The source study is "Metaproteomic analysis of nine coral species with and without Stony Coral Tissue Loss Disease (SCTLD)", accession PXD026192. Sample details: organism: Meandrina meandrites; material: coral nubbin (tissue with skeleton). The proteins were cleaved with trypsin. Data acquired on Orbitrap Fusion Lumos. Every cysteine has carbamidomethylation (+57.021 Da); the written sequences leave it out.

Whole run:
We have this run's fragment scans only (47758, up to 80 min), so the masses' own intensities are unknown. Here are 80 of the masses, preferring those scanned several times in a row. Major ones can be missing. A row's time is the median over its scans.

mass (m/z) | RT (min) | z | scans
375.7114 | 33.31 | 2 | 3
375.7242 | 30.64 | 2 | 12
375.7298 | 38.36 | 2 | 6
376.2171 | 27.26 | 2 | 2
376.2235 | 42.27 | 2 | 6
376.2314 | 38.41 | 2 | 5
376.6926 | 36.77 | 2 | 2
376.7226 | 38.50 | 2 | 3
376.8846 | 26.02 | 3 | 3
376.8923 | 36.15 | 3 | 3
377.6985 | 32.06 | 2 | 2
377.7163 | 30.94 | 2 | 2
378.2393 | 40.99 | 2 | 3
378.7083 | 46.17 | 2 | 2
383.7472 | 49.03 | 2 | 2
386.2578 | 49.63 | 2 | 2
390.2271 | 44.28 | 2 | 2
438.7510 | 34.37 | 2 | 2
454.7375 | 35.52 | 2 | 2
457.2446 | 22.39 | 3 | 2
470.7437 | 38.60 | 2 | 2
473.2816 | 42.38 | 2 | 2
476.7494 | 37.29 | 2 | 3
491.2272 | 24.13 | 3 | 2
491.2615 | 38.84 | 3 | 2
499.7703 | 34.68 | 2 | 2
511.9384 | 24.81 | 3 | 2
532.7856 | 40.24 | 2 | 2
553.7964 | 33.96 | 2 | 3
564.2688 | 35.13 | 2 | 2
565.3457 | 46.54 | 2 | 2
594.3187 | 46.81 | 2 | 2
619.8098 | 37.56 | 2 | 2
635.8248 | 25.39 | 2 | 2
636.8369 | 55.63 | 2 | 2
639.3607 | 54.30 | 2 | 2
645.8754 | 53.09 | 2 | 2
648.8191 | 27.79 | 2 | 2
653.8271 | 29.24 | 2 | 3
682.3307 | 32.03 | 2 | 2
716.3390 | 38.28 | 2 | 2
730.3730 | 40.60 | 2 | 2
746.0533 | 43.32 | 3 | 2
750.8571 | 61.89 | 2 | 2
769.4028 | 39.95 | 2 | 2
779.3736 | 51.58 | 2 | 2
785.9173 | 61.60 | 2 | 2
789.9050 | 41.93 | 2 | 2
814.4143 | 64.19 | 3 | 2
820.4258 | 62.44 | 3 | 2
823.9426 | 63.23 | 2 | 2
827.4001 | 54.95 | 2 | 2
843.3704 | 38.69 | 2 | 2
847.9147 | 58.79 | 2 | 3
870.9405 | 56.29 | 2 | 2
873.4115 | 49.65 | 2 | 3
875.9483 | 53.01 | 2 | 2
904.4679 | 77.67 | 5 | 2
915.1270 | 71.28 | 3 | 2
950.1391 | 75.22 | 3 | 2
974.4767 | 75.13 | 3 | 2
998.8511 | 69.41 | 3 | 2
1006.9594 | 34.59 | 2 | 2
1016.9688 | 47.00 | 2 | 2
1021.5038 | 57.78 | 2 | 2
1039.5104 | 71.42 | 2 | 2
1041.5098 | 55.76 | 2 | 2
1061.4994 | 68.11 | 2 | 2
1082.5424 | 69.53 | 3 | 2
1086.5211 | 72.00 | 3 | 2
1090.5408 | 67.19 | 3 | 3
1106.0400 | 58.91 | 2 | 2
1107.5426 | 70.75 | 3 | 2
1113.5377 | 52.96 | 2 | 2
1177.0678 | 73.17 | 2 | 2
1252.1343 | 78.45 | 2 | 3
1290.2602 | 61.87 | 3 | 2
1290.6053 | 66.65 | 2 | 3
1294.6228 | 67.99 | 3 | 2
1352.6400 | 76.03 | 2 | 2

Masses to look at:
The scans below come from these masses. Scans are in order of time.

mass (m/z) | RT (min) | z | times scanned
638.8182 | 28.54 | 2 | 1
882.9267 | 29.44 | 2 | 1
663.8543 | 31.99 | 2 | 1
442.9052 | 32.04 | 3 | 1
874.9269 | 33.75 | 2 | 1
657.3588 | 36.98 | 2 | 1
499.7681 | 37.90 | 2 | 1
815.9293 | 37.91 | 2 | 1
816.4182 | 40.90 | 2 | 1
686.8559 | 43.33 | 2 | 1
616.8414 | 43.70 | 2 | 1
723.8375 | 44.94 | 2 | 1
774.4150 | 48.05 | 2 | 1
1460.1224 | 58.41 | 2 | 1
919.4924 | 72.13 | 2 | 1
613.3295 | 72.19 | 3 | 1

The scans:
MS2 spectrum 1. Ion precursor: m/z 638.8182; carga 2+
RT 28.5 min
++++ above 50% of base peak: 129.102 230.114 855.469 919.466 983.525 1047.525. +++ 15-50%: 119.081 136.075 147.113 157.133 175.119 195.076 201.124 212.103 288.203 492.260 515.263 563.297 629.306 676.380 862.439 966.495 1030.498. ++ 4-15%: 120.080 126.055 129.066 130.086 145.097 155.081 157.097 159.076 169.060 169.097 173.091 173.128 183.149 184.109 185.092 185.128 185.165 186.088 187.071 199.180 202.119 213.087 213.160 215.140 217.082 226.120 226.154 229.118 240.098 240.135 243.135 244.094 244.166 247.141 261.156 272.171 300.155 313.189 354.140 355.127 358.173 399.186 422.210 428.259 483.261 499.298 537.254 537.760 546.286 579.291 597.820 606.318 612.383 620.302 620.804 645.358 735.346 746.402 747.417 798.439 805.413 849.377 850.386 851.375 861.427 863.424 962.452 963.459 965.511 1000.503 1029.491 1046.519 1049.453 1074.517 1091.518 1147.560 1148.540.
Proposed peptide: TQQGGELAGM(ox)LR
Posterior probability: 0.99
Fragment annotation: y1 at 175.119 | y2 at 288.203 | y4 at 492.260 | y5 at 563.297 | y6 at 676.380 | y8 at 862.439 | y9 at 919.466 | y10 at 1047.525 | b2 at 230.114 | b3 at 358.173 | y4-CH4SO at 428.259 | y5-CH4SO at 499.298 | y6-CH4SO at 612.383 | y9-CH4SO at 855.469 | y10-CH4SO at 983.525 | y10-NH3 at 1030.498 | y10-H2O^2+ at 515.263 | y11-H2O^2+ at 579.291 | b2-H2O at 212.103 | b2-NH3 at 213.087 | a2 at 202.119 | internal GGE at 244.094 | internal GEL at 300.155

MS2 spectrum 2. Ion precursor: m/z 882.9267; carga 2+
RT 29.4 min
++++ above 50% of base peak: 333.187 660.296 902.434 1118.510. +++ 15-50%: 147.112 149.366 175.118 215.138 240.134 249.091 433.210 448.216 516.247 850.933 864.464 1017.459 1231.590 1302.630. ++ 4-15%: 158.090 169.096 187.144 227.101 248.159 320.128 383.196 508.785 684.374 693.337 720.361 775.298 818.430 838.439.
Proposed peptide: TLTM(ox)AITDGGKPDN(deam)TGR
Posterior probability: 0.99
Fragment annotation: y1 at 175.118 | y3 at 333.187 | y4 at 448.216 | y6 at 660.296 | y9 at 902.434 | y10 at 1017.459 | y11 at 1118.510 | y12 at 1231.590 | y13 at 1302.630 | b2 at 215.138 | y1-NH3 at 158.090 | b5-H2O at 516.247 | a2 at 187.144 | p-CH4SO^2+ at 850.933 | internal TM(ox) at 249.091 | internal TM(ox)A at 320.128 | internal LTM(ox)A at 433.210

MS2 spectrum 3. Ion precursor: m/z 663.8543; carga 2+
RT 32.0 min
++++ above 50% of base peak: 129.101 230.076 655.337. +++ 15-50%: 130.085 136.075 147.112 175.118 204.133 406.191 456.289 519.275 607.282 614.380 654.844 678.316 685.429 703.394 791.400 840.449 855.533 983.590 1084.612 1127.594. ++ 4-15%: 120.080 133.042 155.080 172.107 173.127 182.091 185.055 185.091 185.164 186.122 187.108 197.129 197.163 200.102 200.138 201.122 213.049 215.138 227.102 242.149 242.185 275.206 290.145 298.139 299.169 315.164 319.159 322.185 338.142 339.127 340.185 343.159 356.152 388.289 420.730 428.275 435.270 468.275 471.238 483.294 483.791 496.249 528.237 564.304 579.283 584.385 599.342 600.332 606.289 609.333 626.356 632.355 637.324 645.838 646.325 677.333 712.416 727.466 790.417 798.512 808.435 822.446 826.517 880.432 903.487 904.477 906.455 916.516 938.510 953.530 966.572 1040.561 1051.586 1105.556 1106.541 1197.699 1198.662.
Proposed peptide: QASSLHSLIADGK
Posterior probability: 0.99
Fragment annotation: y1 at 147.112 | y2 at 204.133 | y3 at 319.159 | y7 at 703.394 | y8 at 840.449 | y8^2+ at 420.730 | y9 at 953.530 | y10 at 1040.561 | y11 at 1127.594 | y11^2+ at 564.304 | b2 at 200.102 | y1-H2O at 129.101 | y1-NH3 at 130.085 | y2-H2O at 186.122 | y2-NH3 at 187.108 | y6-NH3 at 599.342 | y8-H2O at 822.446 | y9-H2O^2+ at 468.275 | b2-H2O at 182.091 | b4-H2O at 356.152 | b6-H2O at 606.289 | b6-NH3 at 607.282 | b11-H2O at 1105.556 | b11-NH3 at 1106.541 | a2 at 172.107 | p-H2O^2+ at 654.844 | p-NH3^2+ at 655.337

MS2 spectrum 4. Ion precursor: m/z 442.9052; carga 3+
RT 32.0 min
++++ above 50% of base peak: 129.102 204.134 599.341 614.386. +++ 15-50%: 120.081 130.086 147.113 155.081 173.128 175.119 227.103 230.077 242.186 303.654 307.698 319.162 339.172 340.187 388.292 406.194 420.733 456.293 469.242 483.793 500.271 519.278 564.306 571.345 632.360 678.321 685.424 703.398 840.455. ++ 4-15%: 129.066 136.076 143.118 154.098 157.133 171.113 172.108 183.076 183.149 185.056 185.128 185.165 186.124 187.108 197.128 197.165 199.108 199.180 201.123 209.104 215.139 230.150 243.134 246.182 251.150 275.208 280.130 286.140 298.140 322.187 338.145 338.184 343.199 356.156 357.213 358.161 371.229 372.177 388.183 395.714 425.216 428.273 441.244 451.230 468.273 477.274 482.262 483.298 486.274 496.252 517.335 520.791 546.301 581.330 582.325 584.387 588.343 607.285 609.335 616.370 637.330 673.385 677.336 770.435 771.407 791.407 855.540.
Same neutral mass as scan 3, in a different charge state and at about the same time. Shared peaks include that scan's y1, y2, y3, y7, y8, y8^2+ and y11^2+.
Proposed peptide: QASSLHSLIADGK
Posterior probability: 0.99
Fragment annotation: y1 at 147.113 | y2 at 204.134 | y3 at 319.162 | y6 at 616.370 | y7 at 703.398 | y8 at 840.455 | y8^2+ at 420.733 | y9^2+ at 477.274 | y10^2+ at 520.791 | y11^2+ at 564.306 | y1-H2O at 129.102 | y1-NH3 at 130.086 | y2-H2O at 186.124 | y2-NH3 at 187.108 | y6-NH3 at 599.341 | y7-H2O^2+ at 343.199 | y9-H2O^2+ at 468.273 | b2-NH3 at 183.076 | b4-H2O at 356.156 | b5-H2O at 469.242 | b6-NH3 at 607.285 | b6-H2O^2+ at 303.654 | a2 at 172.108 | internal SLH at 338.184 | internal SSLH at 425.216

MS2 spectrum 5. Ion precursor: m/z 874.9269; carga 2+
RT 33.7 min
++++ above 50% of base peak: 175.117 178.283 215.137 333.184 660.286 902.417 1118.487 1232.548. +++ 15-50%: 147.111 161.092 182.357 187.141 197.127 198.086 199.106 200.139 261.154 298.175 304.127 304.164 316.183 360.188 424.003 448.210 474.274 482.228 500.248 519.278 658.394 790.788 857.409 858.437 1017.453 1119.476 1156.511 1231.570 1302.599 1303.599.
Relative to scan 2, this peptide measures about 16.00 Da lighter. The peaks in common include scan 2's y1, y3, y4, y6, y9, y10, y11 and y12.
Proposed peptide: TLTMAITDGGKPDN(deam)TGR
Posterior probability: 0.99
Fragment annotation: y1 at 175.117 | y3 at 333.184 | y4 at 448.210 | y6 at 660.286 | y9 at 902.417 | y10 at 1017.453 | y11 at 1118.487 | y12 at 1231.570 | y13 at 1302.599 | b2 at 215.137 | b3 at 316.183 | b2-H2O at 197.127 | b3-H2O at 298.175 | b5-H2O at 500.248 | a2 at 187.141 | internal TMA at 304.127 | y13 iso1 at 1303.599

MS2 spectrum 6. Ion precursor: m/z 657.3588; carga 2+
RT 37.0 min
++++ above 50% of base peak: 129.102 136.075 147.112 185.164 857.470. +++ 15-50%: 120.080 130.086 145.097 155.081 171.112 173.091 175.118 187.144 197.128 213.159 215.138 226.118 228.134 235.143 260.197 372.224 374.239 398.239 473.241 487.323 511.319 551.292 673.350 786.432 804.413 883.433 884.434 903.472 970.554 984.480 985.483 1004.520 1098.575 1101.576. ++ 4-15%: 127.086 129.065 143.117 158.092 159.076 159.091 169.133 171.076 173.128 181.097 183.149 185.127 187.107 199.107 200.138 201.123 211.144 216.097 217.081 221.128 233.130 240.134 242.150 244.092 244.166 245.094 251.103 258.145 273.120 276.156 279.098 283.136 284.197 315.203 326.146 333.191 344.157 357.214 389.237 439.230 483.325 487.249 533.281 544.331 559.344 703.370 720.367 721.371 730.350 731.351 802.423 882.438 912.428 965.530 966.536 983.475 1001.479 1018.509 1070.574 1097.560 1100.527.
Proposed peptide: AGSGALALSVDGPAK
Posterior probability: 0.99
Fragment annotation: y1 at 147.112 | y3 at 315.203 | y4 at 372.224 | y5 at 487.249 | y7 at 673.350 | y8 at 786.432 | y9 at 857.470 | y10 at 970.554 | b2 at 129.065 | b3 at 216.097 | b4 at 273.120 | b5 at 344.157 | y1-H2O at 129.102 | y1-NH3 at 130.086 | y2-H2O at 200.138 | y2-NH3 at 201.123 | b5-H2O at 326.146 | b6-H2O at 439.230 | internal GPA at 226.118 | internal GAL at 242.150

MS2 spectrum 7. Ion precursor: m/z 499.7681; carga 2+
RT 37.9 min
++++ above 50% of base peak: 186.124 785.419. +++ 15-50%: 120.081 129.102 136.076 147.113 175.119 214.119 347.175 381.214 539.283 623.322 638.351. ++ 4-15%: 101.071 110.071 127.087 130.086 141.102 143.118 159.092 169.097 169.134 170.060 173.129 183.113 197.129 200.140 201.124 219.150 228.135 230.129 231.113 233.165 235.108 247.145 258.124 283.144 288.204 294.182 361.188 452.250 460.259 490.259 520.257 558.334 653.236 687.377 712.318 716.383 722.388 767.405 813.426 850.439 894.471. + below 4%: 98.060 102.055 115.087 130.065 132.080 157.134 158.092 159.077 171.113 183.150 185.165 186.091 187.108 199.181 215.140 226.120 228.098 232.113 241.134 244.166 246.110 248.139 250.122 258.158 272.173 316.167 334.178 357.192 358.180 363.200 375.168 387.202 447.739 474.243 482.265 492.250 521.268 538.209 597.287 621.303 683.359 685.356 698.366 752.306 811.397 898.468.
Proposed peptide: NVFVSASFK
Posterior probability: 0.99
Fragment annotation: y1 at 147.113 | y2 at 294.182 | y3 at 381.214 | y4 at 452.250 | y5 at 539.283 | y6 at 638.351 | y7 at 785.419 | b2 at 214.119 | b3 at 361.188 | b4 at 460.259 | y1-H2O at 129.102 | y1-NH3 at 130.086 | y3-H2O at 363.200 | y5-H2O at 521.268 | y7-H2O at 767.405 | a2 at 186.124 | internal SA at 159.077 | internal VS-H2O at 169.097 | internal VS at 187.108 | internal VF-CO at 219.150 | internal SAS-H2O at 228.098 | internal SF at 235.108 | internal SAS at 246.110 | internal VF at 247.145 | internal FVS-H2O at 316.167 | internal FVS at 334.178 | immonium F at 120.081

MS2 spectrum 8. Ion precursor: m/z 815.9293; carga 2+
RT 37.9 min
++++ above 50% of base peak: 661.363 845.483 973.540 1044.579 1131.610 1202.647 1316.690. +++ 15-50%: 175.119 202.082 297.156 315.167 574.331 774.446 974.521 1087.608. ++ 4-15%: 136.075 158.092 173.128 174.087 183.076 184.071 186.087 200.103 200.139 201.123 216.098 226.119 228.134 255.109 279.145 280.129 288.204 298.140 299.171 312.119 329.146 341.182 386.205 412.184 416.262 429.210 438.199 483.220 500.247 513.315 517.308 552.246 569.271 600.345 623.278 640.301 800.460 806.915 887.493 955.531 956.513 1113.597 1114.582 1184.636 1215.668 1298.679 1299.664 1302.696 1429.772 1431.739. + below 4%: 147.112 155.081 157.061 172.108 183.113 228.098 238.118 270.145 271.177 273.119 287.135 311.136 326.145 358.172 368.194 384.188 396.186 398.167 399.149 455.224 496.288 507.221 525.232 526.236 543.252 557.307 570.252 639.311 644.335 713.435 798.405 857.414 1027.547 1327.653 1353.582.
Proposed peptide: NSLNASAQAISGTGALR
Posterior probability: 0.99
Fragment annotation: y1 at 175.119 | y2 at 288.204 | y4 at 416.262 | y5 at 517.308 | y6 at 574.331 | y7 at 661.363 | y8 at 774.446 | y9 at 845.483 | y10 at 973.540 | y11 at 1044.579 | y12 at 1131.610 | y13 at 1202.647 | y14 at 1316.690 | y15 at 1429.772 | b2 at 202.082 | b3 at 315.167 | b4 at 429.210 | b5 at 500.247 | b9 at 857.414 | y1-NH3 at 158.092 | y2-NH3 at 271.177 | y6-NH3 at 557.307 | y7-NH3 at 644.335 | y10-H2O at 955.531 | y10-NH3 at 956.513 | y11-NH3 at 1027.547 | y12-H2O at 1113.597 | y12-NH3 at 1114.582 | y13-H2O at 1184.636 | y14-H2O at 1298.679 | y14-NH3 at 1299.664 | b2-H2O at 184.071 | b3-H2O at 297.156 | b3-NH3 at 298.140 | b4-NH3 at 412.184 | b5-NH3 at 483.220 | b6-H2O at 569.271 | b6-NH3 at 570.252 | b7-H2O at 640.301 | a2 at 174.087 | p-H2O^2+ at 806.915 | internal AQ-CO at 172.108 | internal SL-CO at 173.128 | internal SL-H2O at 183.113 | internal NA at 186.087 | internal AQ at 200.103 | internal LN-CO at 200.139 | internal SL at 201.123 | internal GTG at 216.098 | internal LN at 228.134 | internal NAS-H2O at 255.109 | internal NAS at 273.119 | internal SAQ at 287.135 | internal LNA at 299.171 | internal ASAQ at 358.172 | internal SLNA at 386.205

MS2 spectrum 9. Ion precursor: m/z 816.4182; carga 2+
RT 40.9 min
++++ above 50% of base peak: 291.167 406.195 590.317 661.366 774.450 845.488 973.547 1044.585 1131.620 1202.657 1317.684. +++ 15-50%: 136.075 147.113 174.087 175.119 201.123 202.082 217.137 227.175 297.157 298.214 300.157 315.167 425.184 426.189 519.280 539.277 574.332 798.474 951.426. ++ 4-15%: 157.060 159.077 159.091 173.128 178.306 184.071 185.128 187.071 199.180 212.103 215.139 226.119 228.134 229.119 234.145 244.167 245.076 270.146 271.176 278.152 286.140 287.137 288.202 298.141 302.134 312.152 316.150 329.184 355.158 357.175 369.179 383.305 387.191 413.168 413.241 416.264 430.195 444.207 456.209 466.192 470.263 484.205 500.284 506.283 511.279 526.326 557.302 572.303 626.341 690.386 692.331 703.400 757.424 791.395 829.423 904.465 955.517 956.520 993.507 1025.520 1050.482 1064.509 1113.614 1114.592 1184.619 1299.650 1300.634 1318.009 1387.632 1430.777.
Against scan 8, the neutral mass is about 0.98 Da heavier. Shared peaks include scan 8's y6, y7, y8, y9, y10, y11, y12 and y13. Moved by the same mass: that scan's b4 to 430.195, y14 to 1317.684, y15 to 1430.777.
Proposed peptide: NSLN(deam)ASAQAISGTGALR
Posterior probability: 0.99
Fragment annotation: y1 at 175.119 | y2 at 288.202 | y4 at 416.264 | y6 at 574.332 | y7 at 661.366 | y8 at 774.450 | y9 at 845.488 | y10 at 973.547 | y11 at 1044.585 | y12 at 1131.620 | y13 at 1202.657 | y14 at 1317.684 | y15 at 1430.777 | b2 at 202.082 | b3 at 315.167 | b4 at 430.195 | y2-NH3 at 271.176 | y5-NH3 at 500.284 | y6-NH3 at 557.302 | y8-NH3 at 757.424 | y10-NH3 at 956.520 | y12-H2O at 1113.614 | y12-NH3 at 1114.592 | b2-H2O at 184.071 | b3-H2O at 297.157 | b3-NH3 at 298.141 | b4-NH3 at 413.168 | b5-NH3 at 484.205 | a2 at 174.087 | internal AS at 159.077 | internal SL-CO at 173.128 | internal AI at 185.128 | internal N(deam)A at 187.071 | internal SL at 201.123 | internal LN(deam) at 229.119 | internal SAQ at 287.137 | internal LN(deam)A at 300.157 | internal SLN(deam) at 316.150 | internal AISG at 329.184 | internal SLN(deam)A at 387.191

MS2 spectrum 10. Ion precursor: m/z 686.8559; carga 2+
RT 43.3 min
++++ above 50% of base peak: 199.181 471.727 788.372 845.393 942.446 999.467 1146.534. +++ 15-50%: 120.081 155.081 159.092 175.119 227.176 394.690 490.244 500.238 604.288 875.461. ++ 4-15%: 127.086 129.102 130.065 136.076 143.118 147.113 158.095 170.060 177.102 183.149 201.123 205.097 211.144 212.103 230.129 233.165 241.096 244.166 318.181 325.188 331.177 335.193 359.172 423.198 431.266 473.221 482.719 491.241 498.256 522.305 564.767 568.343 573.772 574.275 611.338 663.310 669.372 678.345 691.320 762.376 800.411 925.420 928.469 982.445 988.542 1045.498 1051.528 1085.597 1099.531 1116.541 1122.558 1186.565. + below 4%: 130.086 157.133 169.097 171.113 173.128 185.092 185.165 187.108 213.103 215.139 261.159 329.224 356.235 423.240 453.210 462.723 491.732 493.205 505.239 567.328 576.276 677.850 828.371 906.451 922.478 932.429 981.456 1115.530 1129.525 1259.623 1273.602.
Proposed peptide: LLFGPGPSNPSMR
Posterior probability: 0.99
Fragment annotation: y1 at 175.119 | y4 at 490.244 | y5 at 604.288 | y6 at 691.320 | y7 at 788.372 | y7^2+ at 394.690 | y8 at 845.393 | y8^2+ at 423.198 | y9 at 942.446 | y9^2+ at 471.727 | y10 at 999.467 | y10^2+ at 500.238 | y11 at 1146.534 | y11^2+ at 573.772 | y12 at 1259.623 | b2 at 227.176 | b4 at 431.266 | y1-NH3 at 158.095 | y4-NH3 at 473.221 | y8-NH3 at 828.371 | y9-NH3 at 925.420 | y9-H2O^2+ at 462.723 | y10-H2O at 981.456 | y10-NH3 at 982.445 | y11-H2O^2+ at 564.767 | b3-H2O at 356.235 | b6-H2O at 567.328 | a2 at 199.181 | p-H2O^2+ at 677.850 | p-NH3^2+ at 678.345 | internal GP-CO at 127.086 | internal GP at 155.081 | internal FG-CO at 177.102 | internal PS at 185.092 | internal FG at 205.097 | internal NP at 212.103 | internal LF-CO at 233.165 | internal LF at 261.159 | internal LFG at 318.181 | internal FGPG at 359.172 | internal PGPSN at 453.210 | immonium F at 120.081 | y11^2+ iso1 at 574.275

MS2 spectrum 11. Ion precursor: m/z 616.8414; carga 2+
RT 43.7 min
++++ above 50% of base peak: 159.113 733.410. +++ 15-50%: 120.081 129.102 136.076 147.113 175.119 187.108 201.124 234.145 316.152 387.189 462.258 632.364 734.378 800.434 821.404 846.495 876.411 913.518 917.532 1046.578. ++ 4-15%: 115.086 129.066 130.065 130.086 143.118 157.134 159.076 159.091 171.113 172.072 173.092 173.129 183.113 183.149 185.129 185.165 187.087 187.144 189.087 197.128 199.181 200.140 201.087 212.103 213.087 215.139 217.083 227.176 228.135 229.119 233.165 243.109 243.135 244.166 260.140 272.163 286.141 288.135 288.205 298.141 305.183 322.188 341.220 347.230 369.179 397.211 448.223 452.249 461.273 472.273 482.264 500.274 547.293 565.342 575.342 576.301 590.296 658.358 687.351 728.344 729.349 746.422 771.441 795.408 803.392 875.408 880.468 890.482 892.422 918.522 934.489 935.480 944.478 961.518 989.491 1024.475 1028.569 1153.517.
Proposed peptide: SVEALTGIDISK
Posterior probability: 0.99
Fragment annotation: y1 at 147.113 | y2 at 234.145 | y3 at 347.230 | y4 at 462.258 | y5 at 575.342 | y6 at 632.364 | y7 at 733.410 | y8 at 846.495 | y9 at 917.532 | y10 at 1046.578 | b2 at 187.108 | b3 at 316.152 | b4 at 387.189 | b5 at 500.274 | y1-H2O at 129.102 | y1-NH3 at 130.086 | y10-H2O at 1028.569 | b3-H2O at 298.141 | b4-H2O at 369.179 | b5-H2O at 482.264 | a2 at 159.113 | internal GI-CO at 143.118 | internal AL-CO at 157.134 | internal TG at 159.076 | internal GI at 171.113 | internal EA-CO at 173.092 | internal IS-CO at 173.129 | internal IS-H2O at 183.113 | internal AL at 185.129 | internal LT-CO at 187.144 | internal LT-H2O at 197.128 | internal EA at 201.087 | internal IS at 201.124 | internal LT at 215.139 | internal VE at 229.119 | internal LTG at 272.163 | internal GID at 286.141

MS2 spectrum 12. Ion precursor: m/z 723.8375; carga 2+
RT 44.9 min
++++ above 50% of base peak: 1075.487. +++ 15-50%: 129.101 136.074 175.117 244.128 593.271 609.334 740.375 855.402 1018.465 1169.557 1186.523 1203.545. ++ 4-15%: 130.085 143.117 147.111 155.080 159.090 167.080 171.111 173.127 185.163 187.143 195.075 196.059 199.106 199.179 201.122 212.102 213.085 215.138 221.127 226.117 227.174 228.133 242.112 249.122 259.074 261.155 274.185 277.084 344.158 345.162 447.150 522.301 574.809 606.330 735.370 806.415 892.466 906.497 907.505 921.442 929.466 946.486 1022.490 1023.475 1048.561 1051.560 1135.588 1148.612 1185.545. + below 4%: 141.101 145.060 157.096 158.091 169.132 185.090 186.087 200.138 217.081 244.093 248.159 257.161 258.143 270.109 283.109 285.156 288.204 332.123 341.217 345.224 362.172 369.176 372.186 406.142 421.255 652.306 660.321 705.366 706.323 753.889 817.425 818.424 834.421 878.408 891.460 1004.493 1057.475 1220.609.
Proposed peptide: SGVQGYDMSTFVR
Posterior probability: 0.99
Fragment annotation: y1 at 175.117 | y2 at 274.185 | y3 at 421.255 | y4 at 522.301 | y5 at 609.334 | y6 at 740.375 | y7 at 855.402 | y8 at 1018.465 | y9 at 1075.487 | y10 at 1203.545 | b2 at 145.060 | b3 at 244.128 | b4 at 372.186 | y1-NH3 at 158.091 | y2-NH3 at 257.161 | y9-H2O at 1057.475 | y10-H2O at 1185.545 | y10-NH3 at 1186.523 | y10-H2O^2+ at 593.271 | b3-H2O at 226.117 | internal GV-CO at 129.101 | internal GV at 157.096 | internal QG at 186.087 | internal VQ-CO at 200.138 | internal TF-CO at 221.127 | internal VQ at 228.133 | internal TF at 249.122 | internal GVQ at 285.156 | immonium Y at 136.074

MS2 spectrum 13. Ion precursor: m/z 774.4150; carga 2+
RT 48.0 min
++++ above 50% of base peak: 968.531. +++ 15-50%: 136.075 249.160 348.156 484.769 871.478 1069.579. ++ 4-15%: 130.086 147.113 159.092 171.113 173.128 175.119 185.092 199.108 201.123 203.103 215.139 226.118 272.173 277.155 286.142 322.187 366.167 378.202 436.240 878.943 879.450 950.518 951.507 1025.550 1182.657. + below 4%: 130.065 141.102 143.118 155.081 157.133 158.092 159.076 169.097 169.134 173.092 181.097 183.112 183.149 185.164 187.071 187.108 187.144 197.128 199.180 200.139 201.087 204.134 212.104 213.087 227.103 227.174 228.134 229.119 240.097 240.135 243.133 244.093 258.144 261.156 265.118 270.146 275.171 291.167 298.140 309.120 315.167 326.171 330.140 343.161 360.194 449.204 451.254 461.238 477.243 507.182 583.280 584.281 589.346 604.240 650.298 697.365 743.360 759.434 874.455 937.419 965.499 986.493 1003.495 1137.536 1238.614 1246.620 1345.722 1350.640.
Proposed peptide: TTYITPPGQGFLPR
Posterior probability: 0.98
Fragment annotation: y1 at 175.119 | y2 at 272.173 | y5 at 589.346 | y8 at 871.478 | y8^2+ at 436.240 | y9 at 968.531 | y9^2+ at 484.769 | y10 at 1069.579 | y11 at 1182.657 | y12 at 1345.722 | b2 at 203.103 | b3 at 366.167 | y1-NH3 at 158.092 | y9-NH3 at 951.507 | b2-H2O at 185.092 | b3-H2O at 348.156 | b4-H2O at 461.238 | internal PG at 155.081 | internal TP-CO at 171.113 | internal TP-H2O at 181.097 | internal IT-CO at 187.144 | internal IT-H2O at 197.128 | internal TP at 199.108 | internal IT at 215.139 | internal YI-CO at 249.160 | internal TY at 265.118 | internal YI at 277.155 | internal TYI-H2O at 360.194 | internal TYI at 378.202 | internal PPGQGF at 584.281 | immonium Y at 136.075

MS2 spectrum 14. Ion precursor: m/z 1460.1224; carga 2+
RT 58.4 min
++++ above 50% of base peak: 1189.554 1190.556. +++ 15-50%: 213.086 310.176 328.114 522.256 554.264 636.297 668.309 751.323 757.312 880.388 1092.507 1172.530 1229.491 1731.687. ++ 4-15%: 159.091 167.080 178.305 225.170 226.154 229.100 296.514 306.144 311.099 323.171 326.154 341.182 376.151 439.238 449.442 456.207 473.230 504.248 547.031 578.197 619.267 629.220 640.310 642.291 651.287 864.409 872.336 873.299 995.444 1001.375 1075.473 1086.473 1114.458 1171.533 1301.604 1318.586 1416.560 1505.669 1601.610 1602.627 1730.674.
Proposed peptide: KPDDWDDEIDGEWEPPMIDNPDYK
Posterior probability: 0.99
Fragment annotation: y2 at 310.176 | y4 at 522.256 | y5 at 636.297 | y6 at 751.323 | y7 at 864.409 | y8 at 995.444 | y9 at 1092.507 | y10 at 1189.554 | y11 at 1318.586 | b2 at 226.154 | b3 at 341.182 | b4 at 456.207 | b5 at 642.291 | b6 at 757.312 | b7 at 872.336 | b8 at 1001.375 | b9 at 1114.458 | b10 at 1229.491 | b13 at 1601.610 | b14 at 1730.674 | y4-H2O at 504.248 | y5-NH3 at 619.267 | y9-NH3 at 1075.473 | y10-H2O at 1171.533 | y10-NH3 at 1172.530 | b3-H2O at 323.171 | a9 at 1086.473 | internal PD at 213.086 | internal PM at 229.100 | internal PPM at 326.154 | internal PDD at 328.114 | internal PDY at 376.151 | internal PPMI at 439.238 | internal PPMID at 554.264 | internal PDDWD at 629.220 | internal PPMIDN at 668.309 | immonium W at 159.091 | y10 iso1 at 1190.556 | b13 iso1 at 1602.627

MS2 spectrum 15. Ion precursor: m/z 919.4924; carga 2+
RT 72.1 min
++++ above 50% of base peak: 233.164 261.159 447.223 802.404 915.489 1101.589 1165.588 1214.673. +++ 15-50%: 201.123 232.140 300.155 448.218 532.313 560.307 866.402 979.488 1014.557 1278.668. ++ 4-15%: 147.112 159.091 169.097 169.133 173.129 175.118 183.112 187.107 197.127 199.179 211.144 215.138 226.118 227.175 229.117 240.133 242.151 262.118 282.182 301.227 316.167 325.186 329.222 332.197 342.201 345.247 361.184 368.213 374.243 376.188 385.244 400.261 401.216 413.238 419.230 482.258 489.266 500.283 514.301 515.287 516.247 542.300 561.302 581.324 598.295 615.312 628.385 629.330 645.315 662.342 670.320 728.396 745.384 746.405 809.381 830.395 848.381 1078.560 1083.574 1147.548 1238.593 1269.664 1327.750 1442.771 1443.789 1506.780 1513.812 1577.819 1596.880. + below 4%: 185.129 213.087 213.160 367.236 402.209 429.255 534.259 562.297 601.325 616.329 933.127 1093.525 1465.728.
Proposed peptide: FLADIISVLGM(ox)TISEGR
Posterior probability: 0.99
Fragment annotation: y1 at 175.118 | y2 at 232.140 | y3 at 361.184 | y4 at 448.218 | y5 at 561.302 | y6 at 662.342 | y7 at 809.381 | y8 at 866.402 | y9 at 979.488 | y10 at 1078.560 | y11 at 1165.588 | y12 at 1278.668 | y14 at 1506.780 | y15 at 1577.819 | b2 at 261.159 | b3 at 332.197 | b4 at 447.223 | b5 at 560.307 | y6-NH3 at 645.315 | y8-CH4SO at 802.404 | y9-CH4SO at 915.489 | y10-CH4SO at 1014.557 | y11-CH4SO at 1101.589 | y12-CH4SO at 1214.673 | y13-CH4SO at 1327.750 | y14-NH3^2+ at 745.384 | y15-CH4SO at 1513.812 | b5-H2O at 542.300 | a2 at 233.164 | a4 at 419.230 | a5 at 532.313 | internal LAD at 300.155 | internal DII at 342.201 | internal LADI at 413.238

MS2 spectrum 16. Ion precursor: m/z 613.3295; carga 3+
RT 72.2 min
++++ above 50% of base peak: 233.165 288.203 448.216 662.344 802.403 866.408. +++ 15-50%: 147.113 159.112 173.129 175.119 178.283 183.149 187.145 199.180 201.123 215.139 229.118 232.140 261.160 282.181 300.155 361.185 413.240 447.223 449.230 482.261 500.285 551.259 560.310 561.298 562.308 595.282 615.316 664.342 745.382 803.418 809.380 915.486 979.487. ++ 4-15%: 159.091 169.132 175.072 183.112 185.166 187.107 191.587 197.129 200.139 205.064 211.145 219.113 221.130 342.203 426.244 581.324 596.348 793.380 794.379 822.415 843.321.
The same neutral mass as scan 15, at another charge and at about the same time. Shared peaks include that scan's y2, y3, y4, y5, y6, y7, y8 and y9.
Proposed peptide: FLADIISVLGM(ox)TISEGR
Posterior probability: 0.99
Fragment annotation: y1 at 175.119 | y2 at 232.140 | y3 at 361.185 | y4 at 448.216 | y5 at 561.298 | y6 at 662.344 | y7 at 809.380 | y8 at 866.408 | y9 at 979.487 | b2 at 261.160 | b4 at 447.223 | b5 at 560.310 | y8-CH4SO at 802.403 | y9-CH4SO at 915.486 | y14-NH3^2+ at 745.382 | a2 at 233.165 | internal SV-CO at 159.112 | internal IS-CO at 173.129 | internal IS-H2O at 183.112 | internal SV at 187.107 | internal TI-CO at 187.145 | internal TI-H2O at 197.129 | internal IS at 201.123 | internal GM(ox) at 205.064 | internal TI at 215.139 | internal DI at 229.118 | internal LAD at 300.155 | internal DII at 342.203 | internal LADI at 413.240

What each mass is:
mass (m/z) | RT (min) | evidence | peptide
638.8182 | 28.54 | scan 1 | TQQGGELAGM(ox)LR
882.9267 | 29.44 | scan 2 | TLTM(ox)AITDGGKPDN(deam)TGR
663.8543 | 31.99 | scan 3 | QASSLHSLIADGK
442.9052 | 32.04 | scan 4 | QASSLHSLIADGK
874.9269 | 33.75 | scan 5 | TLTMAITDGGKPDN(deam)TGR
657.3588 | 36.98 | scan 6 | AGSGALALSVDGPAK
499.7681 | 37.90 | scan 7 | NVFVSASFK
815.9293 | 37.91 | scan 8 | NSLNASAQAISGTGALR
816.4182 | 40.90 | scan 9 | NSLN(deam)ASAQAISGTGALR
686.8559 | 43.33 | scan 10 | LLFGPGPSNPSMR
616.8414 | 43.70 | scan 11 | SVEALTGIDISK
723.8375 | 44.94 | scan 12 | SGVQGYDMSTFVR
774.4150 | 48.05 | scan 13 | TTYITPPGQGFLPR
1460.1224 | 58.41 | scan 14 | KPDDWDDEIDGEWEPPMIDNPDYK
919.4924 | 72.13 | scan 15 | FLADIISVLGM(ox)TISEGR
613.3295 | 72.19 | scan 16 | FLADIISVLGM(ox)TISEGR